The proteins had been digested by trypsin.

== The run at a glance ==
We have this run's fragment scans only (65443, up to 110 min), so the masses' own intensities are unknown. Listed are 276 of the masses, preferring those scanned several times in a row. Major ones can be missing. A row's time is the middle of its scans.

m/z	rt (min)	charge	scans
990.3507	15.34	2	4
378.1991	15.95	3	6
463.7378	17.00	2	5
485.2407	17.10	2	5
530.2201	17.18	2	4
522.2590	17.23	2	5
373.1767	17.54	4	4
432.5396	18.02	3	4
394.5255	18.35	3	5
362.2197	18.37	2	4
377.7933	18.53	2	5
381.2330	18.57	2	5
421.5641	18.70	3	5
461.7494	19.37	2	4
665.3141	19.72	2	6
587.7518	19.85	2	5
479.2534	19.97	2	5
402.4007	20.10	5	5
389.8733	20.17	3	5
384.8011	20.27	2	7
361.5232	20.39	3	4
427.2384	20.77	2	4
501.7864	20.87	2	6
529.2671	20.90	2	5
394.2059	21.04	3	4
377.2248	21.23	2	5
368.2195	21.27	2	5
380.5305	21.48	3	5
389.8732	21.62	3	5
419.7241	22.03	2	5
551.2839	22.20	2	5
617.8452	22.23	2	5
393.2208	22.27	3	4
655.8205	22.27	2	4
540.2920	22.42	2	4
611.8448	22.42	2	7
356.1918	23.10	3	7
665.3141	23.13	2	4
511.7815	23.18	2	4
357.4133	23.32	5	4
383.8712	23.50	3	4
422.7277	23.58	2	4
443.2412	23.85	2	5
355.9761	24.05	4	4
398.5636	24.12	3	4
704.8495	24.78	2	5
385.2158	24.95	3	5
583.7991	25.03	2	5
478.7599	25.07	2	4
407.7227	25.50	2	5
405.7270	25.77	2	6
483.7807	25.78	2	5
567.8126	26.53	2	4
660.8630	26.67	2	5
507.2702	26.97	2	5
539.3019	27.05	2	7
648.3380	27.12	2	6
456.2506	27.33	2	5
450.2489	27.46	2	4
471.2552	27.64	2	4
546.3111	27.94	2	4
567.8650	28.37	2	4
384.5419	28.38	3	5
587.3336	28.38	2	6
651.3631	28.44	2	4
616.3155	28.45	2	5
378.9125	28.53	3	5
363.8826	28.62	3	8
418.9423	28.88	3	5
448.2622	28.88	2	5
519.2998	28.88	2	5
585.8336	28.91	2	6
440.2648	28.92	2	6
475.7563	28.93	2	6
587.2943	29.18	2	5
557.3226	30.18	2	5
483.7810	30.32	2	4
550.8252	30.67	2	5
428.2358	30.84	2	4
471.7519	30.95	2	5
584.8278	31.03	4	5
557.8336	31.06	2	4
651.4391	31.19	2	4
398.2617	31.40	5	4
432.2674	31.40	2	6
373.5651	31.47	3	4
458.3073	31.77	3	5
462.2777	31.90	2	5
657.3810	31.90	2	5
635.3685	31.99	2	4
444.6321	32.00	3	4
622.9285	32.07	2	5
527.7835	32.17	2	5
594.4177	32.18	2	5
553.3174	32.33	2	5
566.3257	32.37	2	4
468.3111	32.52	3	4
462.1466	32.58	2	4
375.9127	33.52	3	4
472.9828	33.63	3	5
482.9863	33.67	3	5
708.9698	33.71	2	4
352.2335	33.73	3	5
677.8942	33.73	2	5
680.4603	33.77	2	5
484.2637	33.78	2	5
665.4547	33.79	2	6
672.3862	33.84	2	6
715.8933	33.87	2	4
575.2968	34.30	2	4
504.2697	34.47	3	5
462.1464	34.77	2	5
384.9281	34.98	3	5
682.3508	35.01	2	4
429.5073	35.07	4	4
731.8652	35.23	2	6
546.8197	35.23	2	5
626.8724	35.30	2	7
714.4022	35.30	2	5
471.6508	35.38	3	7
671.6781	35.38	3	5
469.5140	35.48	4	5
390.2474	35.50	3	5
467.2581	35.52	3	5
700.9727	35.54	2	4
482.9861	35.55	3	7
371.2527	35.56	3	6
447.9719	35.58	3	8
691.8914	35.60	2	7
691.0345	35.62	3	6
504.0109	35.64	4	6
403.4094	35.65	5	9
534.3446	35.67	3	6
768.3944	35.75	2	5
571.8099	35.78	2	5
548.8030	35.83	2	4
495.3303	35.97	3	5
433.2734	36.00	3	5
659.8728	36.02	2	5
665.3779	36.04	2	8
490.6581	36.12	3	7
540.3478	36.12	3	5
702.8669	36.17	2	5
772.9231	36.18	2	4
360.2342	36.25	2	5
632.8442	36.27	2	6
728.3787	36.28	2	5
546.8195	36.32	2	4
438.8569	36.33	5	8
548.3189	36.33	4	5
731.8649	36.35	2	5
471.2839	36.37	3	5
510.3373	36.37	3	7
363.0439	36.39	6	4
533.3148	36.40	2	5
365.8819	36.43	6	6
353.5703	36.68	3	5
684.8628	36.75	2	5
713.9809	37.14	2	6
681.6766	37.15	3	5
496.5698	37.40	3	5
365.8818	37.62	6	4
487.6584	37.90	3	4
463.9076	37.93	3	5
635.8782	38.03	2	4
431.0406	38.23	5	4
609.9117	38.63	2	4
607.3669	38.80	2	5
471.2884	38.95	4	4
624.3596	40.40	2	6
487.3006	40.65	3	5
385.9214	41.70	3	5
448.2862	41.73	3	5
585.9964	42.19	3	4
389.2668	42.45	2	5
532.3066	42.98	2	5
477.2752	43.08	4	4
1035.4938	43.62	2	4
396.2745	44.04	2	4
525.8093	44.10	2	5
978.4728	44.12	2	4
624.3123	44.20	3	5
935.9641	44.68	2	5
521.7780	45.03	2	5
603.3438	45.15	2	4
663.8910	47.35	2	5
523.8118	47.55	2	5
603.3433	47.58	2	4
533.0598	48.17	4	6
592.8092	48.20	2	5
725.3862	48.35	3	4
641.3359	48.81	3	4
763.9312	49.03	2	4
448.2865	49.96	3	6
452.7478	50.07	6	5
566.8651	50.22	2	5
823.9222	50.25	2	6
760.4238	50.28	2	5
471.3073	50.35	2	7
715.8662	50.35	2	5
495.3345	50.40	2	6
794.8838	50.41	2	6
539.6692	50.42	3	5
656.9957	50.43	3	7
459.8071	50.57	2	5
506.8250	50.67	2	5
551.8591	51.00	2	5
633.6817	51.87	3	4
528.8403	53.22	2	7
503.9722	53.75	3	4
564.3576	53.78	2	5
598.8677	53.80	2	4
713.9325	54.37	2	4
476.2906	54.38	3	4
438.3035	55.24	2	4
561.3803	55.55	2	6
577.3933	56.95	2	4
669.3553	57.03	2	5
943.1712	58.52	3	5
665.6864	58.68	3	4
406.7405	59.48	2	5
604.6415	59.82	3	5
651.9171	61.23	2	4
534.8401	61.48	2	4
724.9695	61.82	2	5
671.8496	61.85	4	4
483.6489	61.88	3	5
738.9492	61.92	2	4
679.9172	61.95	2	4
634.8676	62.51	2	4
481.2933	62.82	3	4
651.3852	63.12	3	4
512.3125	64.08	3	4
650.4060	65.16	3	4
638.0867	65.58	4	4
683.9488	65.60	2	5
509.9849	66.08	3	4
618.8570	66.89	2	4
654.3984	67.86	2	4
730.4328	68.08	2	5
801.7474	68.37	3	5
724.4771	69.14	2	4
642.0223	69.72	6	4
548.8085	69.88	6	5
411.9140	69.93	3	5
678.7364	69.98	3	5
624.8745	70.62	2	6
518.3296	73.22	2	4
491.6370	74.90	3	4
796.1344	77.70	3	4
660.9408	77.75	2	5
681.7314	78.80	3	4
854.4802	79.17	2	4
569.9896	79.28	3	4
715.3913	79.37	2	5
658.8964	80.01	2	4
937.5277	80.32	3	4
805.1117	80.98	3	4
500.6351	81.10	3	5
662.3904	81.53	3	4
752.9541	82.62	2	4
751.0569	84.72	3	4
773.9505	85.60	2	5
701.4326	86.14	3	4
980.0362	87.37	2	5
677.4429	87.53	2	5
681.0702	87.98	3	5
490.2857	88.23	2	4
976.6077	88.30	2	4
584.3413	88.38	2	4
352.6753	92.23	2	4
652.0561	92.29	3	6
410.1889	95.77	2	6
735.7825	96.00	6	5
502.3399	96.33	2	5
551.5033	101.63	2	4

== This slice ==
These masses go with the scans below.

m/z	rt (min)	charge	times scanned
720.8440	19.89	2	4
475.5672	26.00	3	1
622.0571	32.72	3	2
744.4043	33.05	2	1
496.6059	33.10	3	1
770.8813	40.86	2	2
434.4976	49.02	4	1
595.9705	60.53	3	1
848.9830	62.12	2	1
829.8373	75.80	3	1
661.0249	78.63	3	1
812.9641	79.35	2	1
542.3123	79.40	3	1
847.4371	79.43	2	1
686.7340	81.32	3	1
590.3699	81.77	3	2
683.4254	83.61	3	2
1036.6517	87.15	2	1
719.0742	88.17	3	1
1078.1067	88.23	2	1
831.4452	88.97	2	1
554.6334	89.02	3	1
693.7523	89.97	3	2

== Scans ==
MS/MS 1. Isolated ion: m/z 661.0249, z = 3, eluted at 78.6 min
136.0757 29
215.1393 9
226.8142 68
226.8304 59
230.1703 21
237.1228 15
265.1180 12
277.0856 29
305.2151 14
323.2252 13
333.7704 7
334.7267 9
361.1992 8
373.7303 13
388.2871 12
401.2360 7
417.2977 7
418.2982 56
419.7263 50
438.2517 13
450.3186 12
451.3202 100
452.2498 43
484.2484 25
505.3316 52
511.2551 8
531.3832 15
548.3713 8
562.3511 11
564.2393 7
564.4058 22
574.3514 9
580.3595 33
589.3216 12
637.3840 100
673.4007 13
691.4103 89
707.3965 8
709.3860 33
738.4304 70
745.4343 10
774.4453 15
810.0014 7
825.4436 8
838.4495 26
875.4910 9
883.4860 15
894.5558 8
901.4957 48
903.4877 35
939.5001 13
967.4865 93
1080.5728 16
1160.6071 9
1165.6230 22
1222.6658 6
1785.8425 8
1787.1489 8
Labelled peaks:
136.0757: Imm-Y
237.1228: int. YT-28
265.1180: int. YT
277.0856: int. M(ox)E
305.2151: intact tag
418.2982: b1
451.3202: y1
505.3316: b2
562.3511: y2-18
580.3595: y2
637.3840: y3
673.4007: b3-18
691.4103: b3
738.4304: y4
774.4453: b4-64
838.4495: b4
883.4860: y5-18
901.4957: y5
903.4877: b5-64
967.4865: b5
1080.5728: b6
First choice: (tmtpro)-ISWM(ox)EIYTGEK(tmtpro) - secure, 99%

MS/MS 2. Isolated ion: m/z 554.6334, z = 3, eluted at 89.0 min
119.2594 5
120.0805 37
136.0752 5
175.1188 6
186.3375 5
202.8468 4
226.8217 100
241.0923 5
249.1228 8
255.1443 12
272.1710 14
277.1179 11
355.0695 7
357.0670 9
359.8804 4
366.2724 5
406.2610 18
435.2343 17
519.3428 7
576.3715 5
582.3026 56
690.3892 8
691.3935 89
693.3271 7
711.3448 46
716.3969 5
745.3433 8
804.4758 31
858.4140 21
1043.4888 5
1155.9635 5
Labelled peaks:
120.0805: Imm-F
136.0752: Imm-Y
175.1188: y1
249.1228: int. FE-28
255.1443: y2-17
272.1710: y2
277.1179: int. FE
406.2610: b1
435.2343: y3
519.3428: b2
576.3715: b3
582.3026: y4
691.3935: b4
711.3448: y5
804.4758: b5
858.4140: y6
First choice: (tmtpro)-TLGDLFEFYPR - uncertain, 60% or (tmtpro)-TIGDLFEFYPR - outside chance, 35%

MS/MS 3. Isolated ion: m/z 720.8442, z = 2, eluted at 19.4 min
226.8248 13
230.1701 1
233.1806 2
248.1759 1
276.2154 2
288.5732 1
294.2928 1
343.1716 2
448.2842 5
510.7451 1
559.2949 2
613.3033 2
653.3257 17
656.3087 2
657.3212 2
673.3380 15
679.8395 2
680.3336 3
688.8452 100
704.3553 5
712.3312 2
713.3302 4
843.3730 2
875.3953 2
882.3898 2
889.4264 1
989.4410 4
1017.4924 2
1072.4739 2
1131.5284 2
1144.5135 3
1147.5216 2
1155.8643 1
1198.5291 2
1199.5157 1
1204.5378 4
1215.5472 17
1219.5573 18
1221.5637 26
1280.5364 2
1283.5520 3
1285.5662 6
Labelled peaks:
343.1716: y3-17
559.2949: y5
653.3257: b3
656.3087: y6-17
673.3380: y6
688.8452: prec-64^2+
704.3553: b4-64
712.3312: prec-17^2+
875.3953: y8
882.3898: b5
989.4410: y9
1017.4924: b7-64
1131.5284: b8-64
First choice: (tmtpro)-M(ox)NSDNAQNAR - secure, 99%

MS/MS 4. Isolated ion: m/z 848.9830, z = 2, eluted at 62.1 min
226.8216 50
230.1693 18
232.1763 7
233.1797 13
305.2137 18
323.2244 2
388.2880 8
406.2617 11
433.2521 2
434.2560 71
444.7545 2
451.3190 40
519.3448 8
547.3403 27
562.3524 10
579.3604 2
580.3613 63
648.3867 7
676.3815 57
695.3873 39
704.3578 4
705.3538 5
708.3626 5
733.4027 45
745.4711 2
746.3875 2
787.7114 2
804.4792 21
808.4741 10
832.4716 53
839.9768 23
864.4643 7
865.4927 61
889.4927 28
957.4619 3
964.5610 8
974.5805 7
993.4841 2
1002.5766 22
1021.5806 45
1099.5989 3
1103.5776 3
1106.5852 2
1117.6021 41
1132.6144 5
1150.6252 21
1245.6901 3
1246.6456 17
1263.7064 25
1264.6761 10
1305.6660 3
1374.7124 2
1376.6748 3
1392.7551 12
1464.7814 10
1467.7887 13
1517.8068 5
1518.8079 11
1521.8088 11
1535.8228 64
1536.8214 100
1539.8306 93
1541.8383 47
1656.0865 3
Labelled peaks:
305.2137: intact tag
406.2617: a1
433.2521: y5^2+
434.2560: b1
451.3190: y1
519.3448: a2
547.3403: b2
562.3524: y2-18
580.3613: y2
648.3867: a3
676.3815: b3
695.3873: y3
733.4027: b4
804.4792: a5
808.4741: y4
832.4716: b5
839.9768: prec-18^2+
865.4927: y5
889.4927: b6
964.5610: y6
974.5805: a7
1002.5766: b7
1021.5806: y7
1099.5989: b8-18
1117.6021: b8
1132.6144: y8-18
1150.6252: y8
1245.6901: y9-18
1246.6456: b9
1263.7064: y9
First choice: (tmtpro)-ELEGVGIDEK(tmtpro) - secure, 99%

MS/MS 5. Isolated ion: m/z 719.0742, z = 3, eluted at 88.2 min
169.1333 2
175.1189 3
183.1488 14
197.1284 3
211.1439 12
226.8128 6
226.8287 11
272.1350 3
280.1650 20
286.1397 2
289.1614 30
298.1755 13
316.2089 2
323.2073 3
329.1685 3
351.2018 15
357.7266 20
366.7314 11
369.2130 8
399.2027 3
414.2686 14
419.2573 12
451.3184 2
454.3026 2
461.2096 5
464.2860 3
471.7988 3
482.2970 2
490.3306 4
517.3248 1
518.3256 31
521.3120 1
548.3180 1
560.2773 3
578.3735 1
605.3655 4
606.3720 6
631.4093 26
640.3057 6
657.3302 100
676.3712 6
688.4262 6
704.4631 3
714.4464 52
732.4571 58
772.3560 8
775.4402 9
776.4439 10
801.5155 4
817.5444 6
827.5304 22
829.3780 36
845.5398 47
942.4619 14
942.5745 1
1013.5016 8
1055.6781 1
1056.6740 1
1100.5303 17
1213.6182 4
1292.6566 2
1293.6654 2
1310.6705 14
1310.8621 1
Labelled peaks:
169.1333: int. PV-28
175.1189: y1
183.1488: int. IP-28
197.1284: int. PV
211.1439: int. IP
272.1350: y2-17
280.1650: int. PLS-18
286.1397: int. LGD
289.1614: y2
298.1755: int. PLS
329.1685: y6^2+
369.2130: int. PLSA
419.2573: b1
461.2096: y4
482.2970: int. PLSAL
490.3306: a2
518.3256: b2
560.2773: y5
631.4093: b3
640.3057: y6-17
657.3302: y6
704.4631: a4
714.4464: b4-18
732.4571: b4
772.3560: y7
817.5444: a5
827.5304: b5-18
829.3780: y8
845.5398: b5
942.4619: y9
1013.5016: y10
1055.6781: b7
1056.6740: b7 iso1
1100.5303: y11
1213.6182: y12
1292.6566: y13-18
1293.6654: y13-18 iso1
1310.6705: y13
First choice: (tmtpro)-NVLTIPLSALGDPVGDNR - secure, 99%

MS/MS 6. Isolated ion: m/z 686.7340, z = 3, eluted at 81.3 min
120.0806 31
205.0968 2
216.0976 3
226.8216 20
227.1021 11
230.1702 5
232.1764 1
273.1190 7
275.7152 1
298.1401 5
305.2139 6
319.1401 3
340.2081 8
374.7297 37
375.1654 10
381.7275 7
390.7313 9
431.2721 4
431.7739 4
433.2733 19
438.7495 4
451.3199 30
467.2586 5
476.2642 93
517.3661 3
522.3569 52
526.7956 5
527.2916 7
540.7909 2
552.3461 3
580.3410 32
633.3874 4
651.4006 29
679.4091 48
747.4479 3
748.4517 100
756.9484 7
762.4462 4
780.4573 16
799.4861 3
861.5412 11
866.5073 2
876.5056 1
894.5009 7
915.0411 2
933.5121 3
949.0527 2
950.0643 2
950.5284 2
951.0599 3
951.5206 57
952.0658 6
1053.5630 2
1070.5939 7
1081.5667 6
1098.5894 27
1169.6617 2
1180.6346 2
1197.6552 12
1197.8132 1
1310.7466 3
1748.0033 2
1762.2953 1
Labelled peaks:
120.0806: Imm-F
205.0968: int. GF
216.0976: int. TN
227.1021: int. PE
273.1190: int. TNG
298.1401: int. PEA
305.2139: intact tag
319.1401: int. NGF
374.7297: y4^2+
431.2721: y5^2+
431.7739: y5^2+ iso1
433.2733: b1
451.3199: y1
522.3569: y2
552.3461: a2
580.3410: b2
633.3874: y3-18
651.4006: y3
679.4091: b3
748.4517: y4
762.4462: b4-18
780.4573: b4
861.5412: y5
866.5073: a5
894.5009: b5
933.5121: b6-18
951.5206: b6
1070.5939: a7
1081.5667: b7-17
1098.5894: b7
1169.6617: a8
1180.6346: b8-17
1197.6552: b8
1310.7466: b9
First choice: (tmtpro)-QFVTNGFVLPEAK(tmtpro) - secure, 99%

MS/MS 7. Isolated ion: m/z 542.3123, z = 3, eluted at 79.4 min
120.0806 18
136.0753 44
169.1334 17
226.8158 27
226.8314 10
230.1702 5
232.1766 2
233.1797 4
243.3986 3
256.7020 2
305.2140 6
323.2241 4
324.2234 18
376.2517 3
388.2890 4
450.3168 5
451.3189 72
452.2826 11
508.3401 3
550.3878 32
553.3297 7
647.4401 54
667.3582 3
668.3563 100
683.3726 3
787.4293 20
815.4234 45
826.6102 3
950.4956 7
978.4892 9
Labelled peaks:
120.0806: Imm-F
136.0753: Imm-Y
305.2140: intact tag
324.2234: y3^2+
451.3189: y1
452.2826: b1
550.3878: y2
553.3297: b2
647.4401: y3
668.3563: b3
787.4293: a4
815.4234: b4
950.4956: a5
978.4892: b5
First choice: (tmtpro)-FTDFYPVK(tmtpro) - secure, 99%

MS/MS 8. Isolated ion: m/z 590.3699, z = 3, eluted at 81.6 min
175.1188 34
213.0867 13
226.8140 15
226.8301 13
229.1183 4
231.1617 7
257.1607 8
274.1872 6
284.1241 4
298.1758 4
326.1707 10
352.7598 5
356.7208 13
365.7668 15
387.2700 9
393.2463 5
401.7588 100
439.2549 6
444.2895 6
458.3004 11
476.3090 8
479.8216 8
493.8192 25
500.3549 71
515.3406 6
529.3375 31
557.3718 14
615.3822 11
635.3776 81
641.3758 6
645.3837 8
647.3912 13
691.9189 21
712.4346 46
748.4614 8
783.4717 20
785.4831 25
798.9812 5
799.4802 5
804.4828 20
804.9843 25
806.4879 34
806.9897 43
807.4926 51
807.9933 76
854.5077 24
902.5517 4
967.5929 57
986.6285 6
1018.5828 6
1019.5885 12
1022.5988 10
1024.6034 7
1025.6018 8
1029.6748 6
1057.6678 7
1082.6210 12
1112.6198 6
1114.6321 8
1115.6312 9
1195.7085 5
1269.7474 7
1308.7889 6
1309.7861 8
Labelled peaks:
175.1188: y1
213.0867: int. PD
229.1183: int. LD
231.1617: b1^2+
257.1607: y2-17
274.1872: y2
284.1241: int. APD
326.1707: int. PDI
356.7208: y6^2+
387.2700: y3
393.2463: b4-17^2+
401.7588: b4^2+
439.2549: int. PDII
458.3004: b5^2+
493.8192: b6^2+
500.3549: y4
529.3375: b7^2+
557.3718: b2-17
615.3822: y5
635.3776: b9^2+
691.9189: b10^2+
712.4346: y6
748.4614: b11^2+
783.4717: y7
785.4831: b4-17
854.5077: y8
967.5929: y9
986.6285: b6
1029.6748: a7
1057.6678: b7
1082.6210: y10
1195.7085: y11
1269.7474: b9
1308.7889: y12
1309.7861: y12 iso1
First choice: (tmtpro)-RLLDLAAPDIIVR - secure, 99%

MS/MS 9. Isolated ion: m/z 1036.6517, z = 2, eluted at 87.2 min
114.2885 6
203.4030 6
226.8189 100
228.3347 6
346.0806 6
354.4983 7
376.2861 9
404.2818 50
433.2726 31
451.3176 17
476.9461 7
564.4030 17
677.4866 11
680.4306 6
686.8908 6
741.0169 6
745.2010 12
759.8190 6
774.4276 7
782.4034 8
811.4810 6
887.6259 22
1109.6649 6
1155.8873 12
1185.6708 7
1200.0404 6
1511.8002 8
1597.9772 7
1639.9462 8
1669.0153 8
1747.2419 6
Labelled peaks:
376.2861: a1
404.2818: b1
451.3176: y1
564.4030: y2
677.4866: y3
774.4276: b5
887.6259: y5
1185.6708: b9
1669.0153: y13
First choice: (tmtpro)-VPSGEIINAPLLLK(tmtpro) - probable, 90%

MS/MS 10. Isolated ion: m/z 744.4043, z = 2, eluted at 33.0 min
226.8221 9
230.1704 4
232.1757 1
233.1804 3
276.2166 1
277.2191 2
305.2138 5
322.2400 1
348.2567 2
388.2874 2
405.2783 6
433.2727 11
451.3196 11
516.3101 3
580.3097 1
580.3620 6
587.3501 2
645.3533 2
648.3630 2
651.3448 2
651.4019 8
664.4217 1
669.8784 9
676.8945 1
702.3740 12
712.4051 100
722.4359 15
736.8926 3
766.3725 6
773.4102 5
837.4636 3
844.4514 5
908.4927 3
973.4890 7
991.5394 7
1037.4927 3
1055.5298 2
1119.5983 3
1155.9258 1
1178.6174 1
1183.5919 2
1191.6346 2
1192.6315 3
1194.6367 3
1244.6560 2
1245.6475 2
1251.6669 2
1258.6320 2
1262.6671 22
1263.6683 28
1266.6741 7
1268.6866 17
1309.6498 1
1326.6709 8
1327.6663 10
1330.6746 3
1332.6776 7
Labelled peaks:
305.2138: intact tag
405.2783: a1
433.2727: b1
451.3196: y1
516.3101: b2-64
580.3097: b2
580.3620: y2
587.3501: b3-64
651.3448: b3
651.4019: y3
702.3740: b4-64
712.4051: prec-64^2+
722.4359: y4
766.3725: b4
773.4102: b5-64
837.4636: y5
844.4514: b6-64
908.4927: y6
973.4890: b7-64
991.5394: y7-64
1037.4927: b7
1055.5298: y7
First choice: (tmtpro)-QM(ox)ADAAEK(tmtpro) - secure, 99%

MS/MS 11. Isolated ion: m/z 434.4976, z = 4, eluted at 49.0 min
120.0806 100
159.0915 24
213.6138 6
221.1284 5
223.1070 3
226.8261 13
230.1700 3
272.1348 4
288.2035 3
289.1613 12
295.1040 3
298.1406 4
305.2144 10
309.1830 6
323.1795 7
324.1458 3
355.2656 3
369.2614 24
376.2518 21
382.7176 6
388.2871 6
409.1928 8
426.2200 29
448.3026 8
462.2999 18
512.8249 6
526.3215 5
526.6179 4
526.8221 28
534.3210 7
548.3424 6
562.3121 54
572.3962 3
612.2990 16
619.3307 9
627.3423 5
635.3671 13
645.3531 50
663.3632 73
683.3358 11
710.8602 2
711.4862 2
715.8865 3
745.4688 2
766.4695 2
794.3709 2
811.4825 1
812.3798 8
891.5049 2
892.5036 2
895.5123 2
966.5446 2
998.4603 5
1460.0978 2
Labelled peaks:
159.0915: Imm-W
213.6138: y3^2+
272.1348: y2-17
289.1613: y2
298.1406: y4-17^2+
305.2144: intact tag
369.2614: b1^2+
409.1928: y3-17
426.2200: y3
462.2999: b2^2+
526.8221: b3^2+
612.2990: y4
683.3358: y5
794.3709: y6-18
812.3798: y6
998.4603: y7
First choice: (tmtpro)-K(tmtpro)WEAWHNR - secure, 99%

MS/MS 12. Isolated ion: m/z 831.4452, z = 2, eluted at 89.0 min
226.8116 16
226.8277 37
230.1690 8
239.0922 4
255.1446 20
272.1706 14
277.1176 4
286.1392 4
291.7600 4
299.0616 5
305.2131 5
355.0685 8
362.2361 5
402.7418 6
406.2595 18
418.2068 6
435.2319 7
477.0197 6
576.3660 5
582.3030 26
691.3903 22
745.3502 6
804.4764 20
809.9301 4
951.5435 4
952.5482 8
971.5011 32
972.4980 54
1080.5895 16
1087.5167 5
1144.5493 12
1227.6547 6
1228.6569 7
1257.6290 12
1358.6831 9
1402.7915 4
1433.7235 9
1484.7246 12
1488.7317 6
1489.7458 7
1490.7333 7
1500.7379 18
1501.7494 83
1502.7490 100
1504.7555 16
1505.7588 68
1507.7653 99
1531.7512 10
Labelled peaks:
255.1446: y2-17
272.1706: y2
286.1392: int. LGD
305.2131: intact tag
406.2595: b1
418.2068: y3-17
435.2319: y3
576.3660: b3
582.3030: y4
691.3903: b4
804.4764: b5
951.5435: b6
971.5011: y7
1080.5895: b7
1227.6547: b8
1228.6569: b8 iso1
First choice: (tmtpro)-TLGDLFEFYPR - uncertain, 60% or (tmtpro)-TIGDLFEFYPR - outside chance, 35%

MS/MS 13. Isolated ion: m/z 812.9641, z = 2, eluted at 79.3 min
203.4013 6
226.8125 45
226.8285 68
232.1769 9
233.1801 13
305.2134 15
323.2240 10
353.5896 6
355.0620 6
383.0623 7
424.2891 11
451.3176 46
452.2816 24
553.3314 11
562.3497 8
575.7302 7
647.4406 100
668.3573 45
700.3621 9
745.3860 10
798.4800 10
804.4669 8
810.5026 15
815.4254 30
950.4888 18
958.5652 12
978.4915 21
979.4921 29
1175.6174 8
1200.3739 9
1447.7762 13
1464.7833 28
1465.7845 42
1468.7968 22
The same neutral mass as scan 7, in a different charge state and at about the same time. The peaks in common include that scan's b1, b2, b3, b4, b5, y1 and y3.
Labelled peaks:
305.2134: intact tag
424.2891: a1
451.3176: y1
452.2816: b1
553.3314: b2
647.4406: y3
668.3573: b3
810.5026: y4
815.4254: b4
950.4888: a5
978.4915: b5
First choice: (tmtpro)-FTDFYPVK(tmtpro) - secure, 99%

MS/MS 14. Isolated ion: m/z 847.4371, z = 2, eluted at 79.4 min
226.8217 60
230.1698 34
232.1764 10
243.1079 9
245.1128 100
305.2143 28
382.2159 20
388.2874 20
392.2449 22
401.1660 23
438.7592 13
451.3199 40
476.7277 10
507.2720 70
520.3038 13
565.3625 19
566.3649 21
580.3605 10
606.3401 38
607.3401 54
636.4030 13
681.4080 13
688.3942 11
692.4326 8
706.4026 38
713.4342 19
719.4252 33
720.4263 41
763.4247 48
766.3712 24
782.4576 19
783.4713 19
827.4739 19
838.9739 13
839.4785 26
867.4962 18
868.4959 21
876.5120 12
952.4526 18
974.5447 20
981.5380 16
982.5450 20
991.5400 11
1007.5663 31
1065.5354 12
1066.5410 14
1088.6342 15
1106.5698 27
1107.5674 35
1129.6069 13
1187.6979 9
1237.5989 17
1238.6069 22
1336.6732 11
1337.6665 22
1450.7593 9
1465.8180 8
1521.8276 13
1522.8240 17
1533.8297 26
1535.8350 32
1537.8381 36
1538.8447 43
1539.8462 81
Labelled peaks:
245.1128: y2
305.2143: intact tag
392.2449: b1
401.1660: int. GIDD
520.3038: b3
607.3401: b4
688.3942: b5-18
706.4026: b5
763.4247: b6
876.5120: b7
991.5400: b8
1106.5698: b9
1107.5674: b9 iso1
1237.5989: b10
1238.6069: b10 iso1
1336.6732: b11
First choice: (tmtpro)-SGASVGIDDMVIPE - secure, 99%

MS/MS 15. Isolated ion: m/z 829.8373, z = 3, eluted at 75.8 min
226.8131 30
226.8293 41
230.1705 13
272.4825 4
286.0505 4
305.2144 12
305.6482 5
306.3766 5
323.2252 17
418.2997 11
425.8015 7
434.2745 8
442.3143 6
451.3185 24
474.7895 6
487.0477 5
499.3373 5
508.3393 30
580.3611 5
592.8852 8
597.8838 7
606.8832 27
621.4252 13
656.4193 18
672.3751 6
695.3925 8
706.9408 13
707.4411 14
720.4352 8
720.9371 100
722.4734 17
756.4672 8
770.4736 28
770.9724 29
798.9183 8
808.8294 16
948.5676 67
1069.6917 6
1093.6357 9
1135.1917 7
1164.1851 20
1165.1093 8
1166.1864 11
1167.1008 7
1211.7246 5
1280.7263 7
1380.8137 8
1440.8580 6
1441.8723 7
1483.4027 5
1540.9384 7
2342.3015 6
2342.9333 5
Labelled peaks:
305.2144: intact tag
418.2997: b1
425.8015: b2^2+
451.3185: y1
474.7895: y6^2+
499.3373: b3^2+
508.3393: y2
597.8838: b5-18^2+
606.8832: b5^2+
621.4252: y3
656.4193: b6^2+
720.9371: b7^2+
722.4734: y4
770.4736: b8^2+
770.9724: b8^2+ iso1
948.5676: y6
1440.8580: b7
1441.8723: b7 iso1
First choice: (tmtpro)-IK(tmtpro)FSQVEVPETLGK(tmtpro) - secure, 99%

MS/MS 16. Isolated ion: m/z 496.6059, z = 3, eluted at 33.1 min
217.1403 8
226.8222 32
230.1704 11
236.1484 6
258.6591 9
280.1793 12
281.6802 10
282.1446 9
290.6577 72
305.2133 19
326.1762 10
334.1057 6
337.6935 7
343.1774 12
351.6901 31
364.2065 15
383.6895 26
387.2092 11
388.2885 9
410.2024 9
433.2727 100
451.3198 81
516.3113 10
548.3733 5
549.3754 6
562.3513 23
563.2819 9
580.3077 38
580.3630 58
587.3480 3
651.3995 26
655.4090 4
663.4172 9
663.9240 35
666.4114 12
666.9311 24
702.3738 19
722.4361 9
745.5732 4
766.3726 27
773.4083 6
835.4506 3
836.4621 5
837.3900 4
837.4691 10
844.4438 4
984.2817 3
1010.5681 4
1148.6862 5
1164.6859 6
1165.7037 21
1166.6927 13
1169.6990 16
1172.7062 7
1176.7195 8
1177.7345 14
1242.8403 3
Same neutral mass as scan 10, at another charge and at about the same time. Recurring here: that scan's b1, b2, b4, y1, y2, y3, y4 and y5.
Labelled peaks:
281.6802: y2-18^2+
305.2133: intact tag
334.1057: int. M(ox)AD
433.2727: b1
451.3198: y1
516.3113: b2-64
562.3513: y2-18
563.2819: b2-17
580.3077: b2
580.3630: y2
587.3480: b3-64
651.3995: y3
702.3738: b4-64
722.4361: y4
766.3726: b4
773.4083: b5-64
837.4691: y5
844.4438: b6-64
First choice: (tmtpro)-QM(ox)ADAAEK(tmtpro) - secure, 99%

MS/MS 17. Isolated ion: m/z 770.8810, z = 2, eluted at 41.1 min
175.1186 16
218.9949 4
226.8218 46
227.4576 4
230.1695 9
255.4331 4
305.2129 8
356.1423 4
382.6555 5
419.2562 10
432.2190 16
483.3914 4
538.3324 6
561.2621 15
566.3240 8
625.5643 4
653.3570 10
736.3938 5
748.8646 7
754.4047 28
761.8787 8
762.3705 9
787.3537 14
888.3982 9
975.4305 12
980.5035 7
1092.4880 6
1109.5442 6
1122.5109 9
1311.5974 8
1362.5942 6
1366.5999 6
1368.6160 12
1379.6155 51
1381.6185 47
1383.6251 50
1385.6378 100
Labelled peaks:
175.1186: y1
305.2129: intact tag
356.1423: int. PEE
419.2562: b1
432.2190: y3
538.3324: a2
561.2621: y4
566.3240: b2
653.3570: b3
736.3938: b4-18
754.4047: b4
761.8787: prec-18^2+
762.3705: prec-17^2+
787.3537: y6
888.3982: y7
975.4305: y8
980.5035: b6
1109.5442: b7
1122.5109: y9
First choice: (tmtpro)-NFSTPEEQER - secure, 99%

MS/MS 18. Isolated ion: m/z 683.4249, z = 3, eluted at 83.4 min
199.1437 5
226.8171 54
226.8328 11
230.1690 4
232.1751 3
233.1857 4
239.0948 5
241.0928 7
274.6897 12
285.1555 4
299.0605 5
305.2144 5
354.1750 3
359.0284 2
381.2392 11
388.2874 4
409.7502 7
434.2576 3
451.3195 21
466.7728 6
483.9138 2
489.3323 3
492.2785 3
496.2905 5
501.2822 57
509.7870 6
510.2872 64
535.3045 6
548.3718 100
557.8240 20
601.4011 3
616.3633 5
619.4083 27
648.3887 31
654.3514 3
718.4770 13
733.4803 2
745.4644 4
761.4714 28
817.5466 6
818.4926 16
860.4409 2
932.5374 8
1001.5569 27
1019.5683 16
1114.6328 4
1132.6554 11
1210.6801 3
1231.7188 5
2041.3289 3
Labelled peaks:
199.1437: int. VV
274.6897: y2^2+
285.1555: int. LGN
305.2144: intact tag
434.2576: b1
451.3195: y1
535.3045: b2
548.3718: y2
601.4011: y3-18
619.4083: y3
648.3887: b3
718.4770: y4
733.4803: a4
761.4714: b4
817.5466: y5
818.4926: b5
932.5374: b6
1001.5569: b7-18
1019.5683: b7
1114.6328: b8-18
1132.6554: b8
1231.7188: b9
First choice: (tmtpro)-ETLLGNSLVVVAPK(tmtpro) - secure, 99%

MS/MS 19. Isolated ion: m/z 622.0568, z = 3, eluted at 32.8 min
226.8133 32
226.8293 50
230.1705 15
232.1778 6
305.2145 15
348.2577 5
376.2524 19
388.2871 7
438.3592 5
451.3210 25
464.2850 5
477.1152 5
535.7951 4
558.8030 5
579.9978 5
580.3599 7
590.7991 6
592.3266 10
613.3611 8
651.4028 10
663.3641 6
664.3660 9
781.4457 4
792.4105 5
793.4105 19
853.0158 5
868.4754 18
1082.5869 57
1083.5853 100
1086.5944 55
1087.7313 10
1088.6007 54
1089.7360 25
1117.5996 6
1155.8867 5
Labelled peaks: nothing assigned
First choice: not identified

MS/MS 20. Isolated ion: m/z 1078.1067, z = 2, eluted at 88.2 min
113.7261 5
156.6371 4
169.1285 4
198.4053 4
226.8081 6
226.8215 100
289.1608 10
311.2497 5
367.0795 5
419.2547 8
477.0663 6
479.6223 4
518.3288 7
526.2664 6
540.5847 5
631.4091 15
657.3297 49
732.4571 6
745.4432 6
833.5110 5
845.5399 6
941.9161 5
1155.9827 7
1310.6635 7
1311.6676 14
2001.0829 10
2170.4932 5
Same neutral mass as scan 5, in a different charge state and at about the same time. The peaks in common include that scan's b1, b2, b3, b4, b5, y2, y6 and y13.
Labelled peaks:
289.1608: y2
419.2547: b1
518.3288: b2
631.4091: b3
657.3297: y6
732.4571: b4
845.5399: b5
1310.6635: y13
First choice: (tmtpro)-NVLTIPLSALGDPVGDNR - probable, 90%

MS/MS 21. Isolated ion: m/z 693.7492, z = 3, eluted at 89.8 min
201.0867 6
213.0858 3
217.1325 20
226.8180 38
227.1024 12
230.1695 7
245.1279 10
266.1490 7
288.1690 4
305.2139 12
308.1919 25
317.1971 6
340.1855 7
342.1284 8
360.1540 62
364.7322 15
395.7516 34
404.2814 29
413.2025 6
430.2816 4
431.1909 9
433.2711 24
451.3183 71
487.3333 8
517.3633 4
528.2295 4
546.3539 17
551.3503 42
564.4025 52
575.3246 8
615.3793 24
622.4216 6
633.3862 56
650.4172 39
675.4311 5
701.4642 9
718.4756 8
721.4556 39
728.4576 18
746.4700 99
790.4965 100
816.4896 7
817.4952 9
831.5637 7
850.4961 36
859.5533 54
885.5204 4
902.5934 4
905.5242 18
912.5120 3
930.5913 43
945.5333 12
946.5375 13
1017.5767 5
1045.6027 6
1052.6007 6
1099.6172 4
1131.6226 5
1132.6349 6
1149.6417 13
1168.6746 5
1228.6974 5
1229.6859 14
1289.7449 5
Labelled peaks:
213.0858: int. DP
217.1325: int. PF-28
227.1024: int. PE
245.1279: int. PF
305.2139: intact tag
340.1855: int. PEL
342.1284: int. DPE
360.1540: int. PFD
395.7516: y4^2+
431.1909: int. APFD
433.2711: b1
451.3183: y1
546.3539: b2
564.4025: y2
575.3246: y7^2+
615.3793: b3-18
633.3862: b3
675.4311: y3-18
718.4756: a4
728.4576: b4-18
746.4700: b4
790.4965: y4
831.5637: a5
859.5533: b5
902.5934: a6
905.5242: y5
930.5913: b6
1131.6226: y7-18
1132.6349: y7-18 iso1
1149.6417: y7
1289.7449: b9
First choice: (tmtpro)-QLSLLAPFDPELK(tmtpro) - secure, 99%

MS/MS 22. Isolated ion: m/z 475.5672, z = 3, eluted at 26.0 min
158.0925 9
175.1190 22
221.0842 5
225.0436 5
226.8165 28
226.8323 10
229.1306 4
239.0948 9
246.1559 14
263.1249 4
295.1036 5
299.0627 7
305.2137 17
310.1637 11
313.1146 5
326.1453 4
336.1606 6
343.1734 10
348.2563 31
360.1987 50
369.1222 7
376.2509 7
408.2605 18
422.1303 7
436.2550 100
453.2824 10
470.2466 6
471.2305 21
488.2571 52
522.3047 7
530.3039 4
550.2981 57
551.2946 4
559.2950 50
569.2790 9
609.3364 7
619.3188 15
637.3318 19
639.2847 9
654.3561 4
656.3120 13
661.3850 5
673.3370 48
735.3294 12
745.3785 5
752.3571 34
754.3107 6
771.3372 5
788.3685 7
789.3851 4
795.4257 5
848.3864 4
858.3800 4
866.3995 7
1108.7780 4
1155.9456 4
Relative to scan 3, the neutral mass is about 15.99 Da lighter. The peaks in common include scan 3's y5 and y6. Moved by the same mass: scan 3's b3 to 637.3318, b5 to 866.3995.
Labelled peaks:
158.0925: y1-17
175.1190: y1
229.1306: y2-17
246.1559: y2
305.2137: intact tag
343.1734: y3-17
360.1987: y3
408.2605: a1
436.2550: b1
470.2466: y4-18
471.2305: y4-17
488.2571: y4
522.3047: a2
550.2981: b2
559.2950: y5
609.3364: a3
619.3188: b3-18
637.3318: b3
656.3120: y6-17
673.3370: y6
735.3294: b4-17
752.3571: b4
771.3372: y7-17
788.3685: y7
848.3864: b5-18
866.3995: b5
First choice: (tmtpro)-MNSDNAQNAR - secure, 99%

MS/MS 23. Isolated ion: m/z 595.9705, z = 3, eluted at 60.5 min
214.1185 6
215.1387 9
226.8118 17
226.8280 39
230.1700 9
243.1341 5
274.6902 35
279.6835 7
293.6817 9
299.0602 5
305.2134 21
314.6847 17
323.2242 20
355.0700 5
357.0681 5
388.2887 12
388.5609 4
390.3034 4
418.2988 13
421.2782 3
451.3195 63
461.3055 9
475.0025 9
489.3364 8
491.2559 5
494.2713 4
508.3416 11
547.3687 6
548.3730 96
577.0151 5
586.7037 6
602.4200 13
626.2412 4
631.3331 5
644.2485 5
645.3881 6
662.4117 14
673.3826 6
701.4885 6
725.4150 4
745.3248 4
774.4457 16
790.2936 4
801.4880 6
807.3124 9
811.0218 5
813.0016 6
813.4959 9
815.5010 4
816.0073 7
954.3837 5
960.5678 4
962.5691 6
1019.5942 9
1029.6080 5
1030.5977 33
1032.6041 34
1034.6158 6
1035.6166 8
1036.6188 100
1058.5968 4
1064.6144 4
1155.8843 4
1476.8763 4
Labelled peaks:
215.1387: a2
243.1341: b2
274.6902: y2^2+
305.2134: intact tag
451.3195: y1
548.3730: y2
626.2412: b6-18
644.2485: b6
645.3881: y3-17
662.4117: y3
790.2936: b7-17
807.3124: b7
815.5010: y5-17
954.3837: b8
962.5691: y6-17
First choice: LENGDDYFAVNPK(tmtpro) - secure, 99%

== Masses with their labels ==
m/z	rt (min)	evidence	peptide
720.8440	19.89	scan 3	(tmtpro)-M(ox)NSDNAQNAR
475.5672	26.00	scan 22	(tmtpro)-MNSDNAQNAR
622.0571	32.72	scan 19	no label
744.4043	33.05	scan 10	(tmtpro)-QM(ox)ADAAEK(tmtpro)
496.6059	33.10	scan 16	(tmtpro)-QM(ox)ADAAEK(tmtpro)
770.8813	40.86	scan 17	(tmtpro)-NFSTPEEQER
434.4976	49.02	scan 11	(tmtpro)-K(tmtpro)WEAWHNR
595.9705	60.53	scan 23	LENGDDYFAVNPK(tmtpro)
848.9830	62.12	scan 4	(tmtpro)-ELEGVGIDEK(tmtpro)
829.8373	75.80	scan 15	(tmtpro)-IK(tmtpro)FSQVEVPETLGK(tmtpro)
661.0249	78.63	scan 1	(tmtpro)-ISWM(ox)EIYTGEK(tmtpro)
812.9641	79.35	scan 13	(tmtpro)-FTDFYPVK(tmtpro)
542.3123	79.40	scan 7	(tmtpro)-FTDFYPVK(tmtpro)
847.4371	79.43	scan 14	(tmtpro)-SGASVGIDDMVIPE
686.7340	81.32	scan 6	(tmtpro)-QFVTNGFVLPEAK(tmtpro)
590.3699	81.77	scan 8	(tmtpro)-RLLDLAAPDIIVR
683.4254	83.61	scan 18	(tmtpro)-ETLLGNSLVVVAPK(tmtpro)
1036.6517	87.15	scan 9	(tmtpro)-VPSGEIINAPLLLK(tmtpro)
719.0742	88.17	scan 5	(tmtpro)-NVLTIPLSALGDPVGDNR
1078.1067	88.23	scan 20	(tmtpro)-NVLTIPLSALGDPVGDNR
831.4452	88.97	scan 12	(tmtpro)-TLGDLFEFYPR (I or L uncertain)
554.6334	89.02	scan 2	(tmtpro)-TLGDLFEFYPR (I or L uncertain)
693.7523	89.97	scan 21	(tmtpro)-QLSLLAPFDPELK(tmtpro)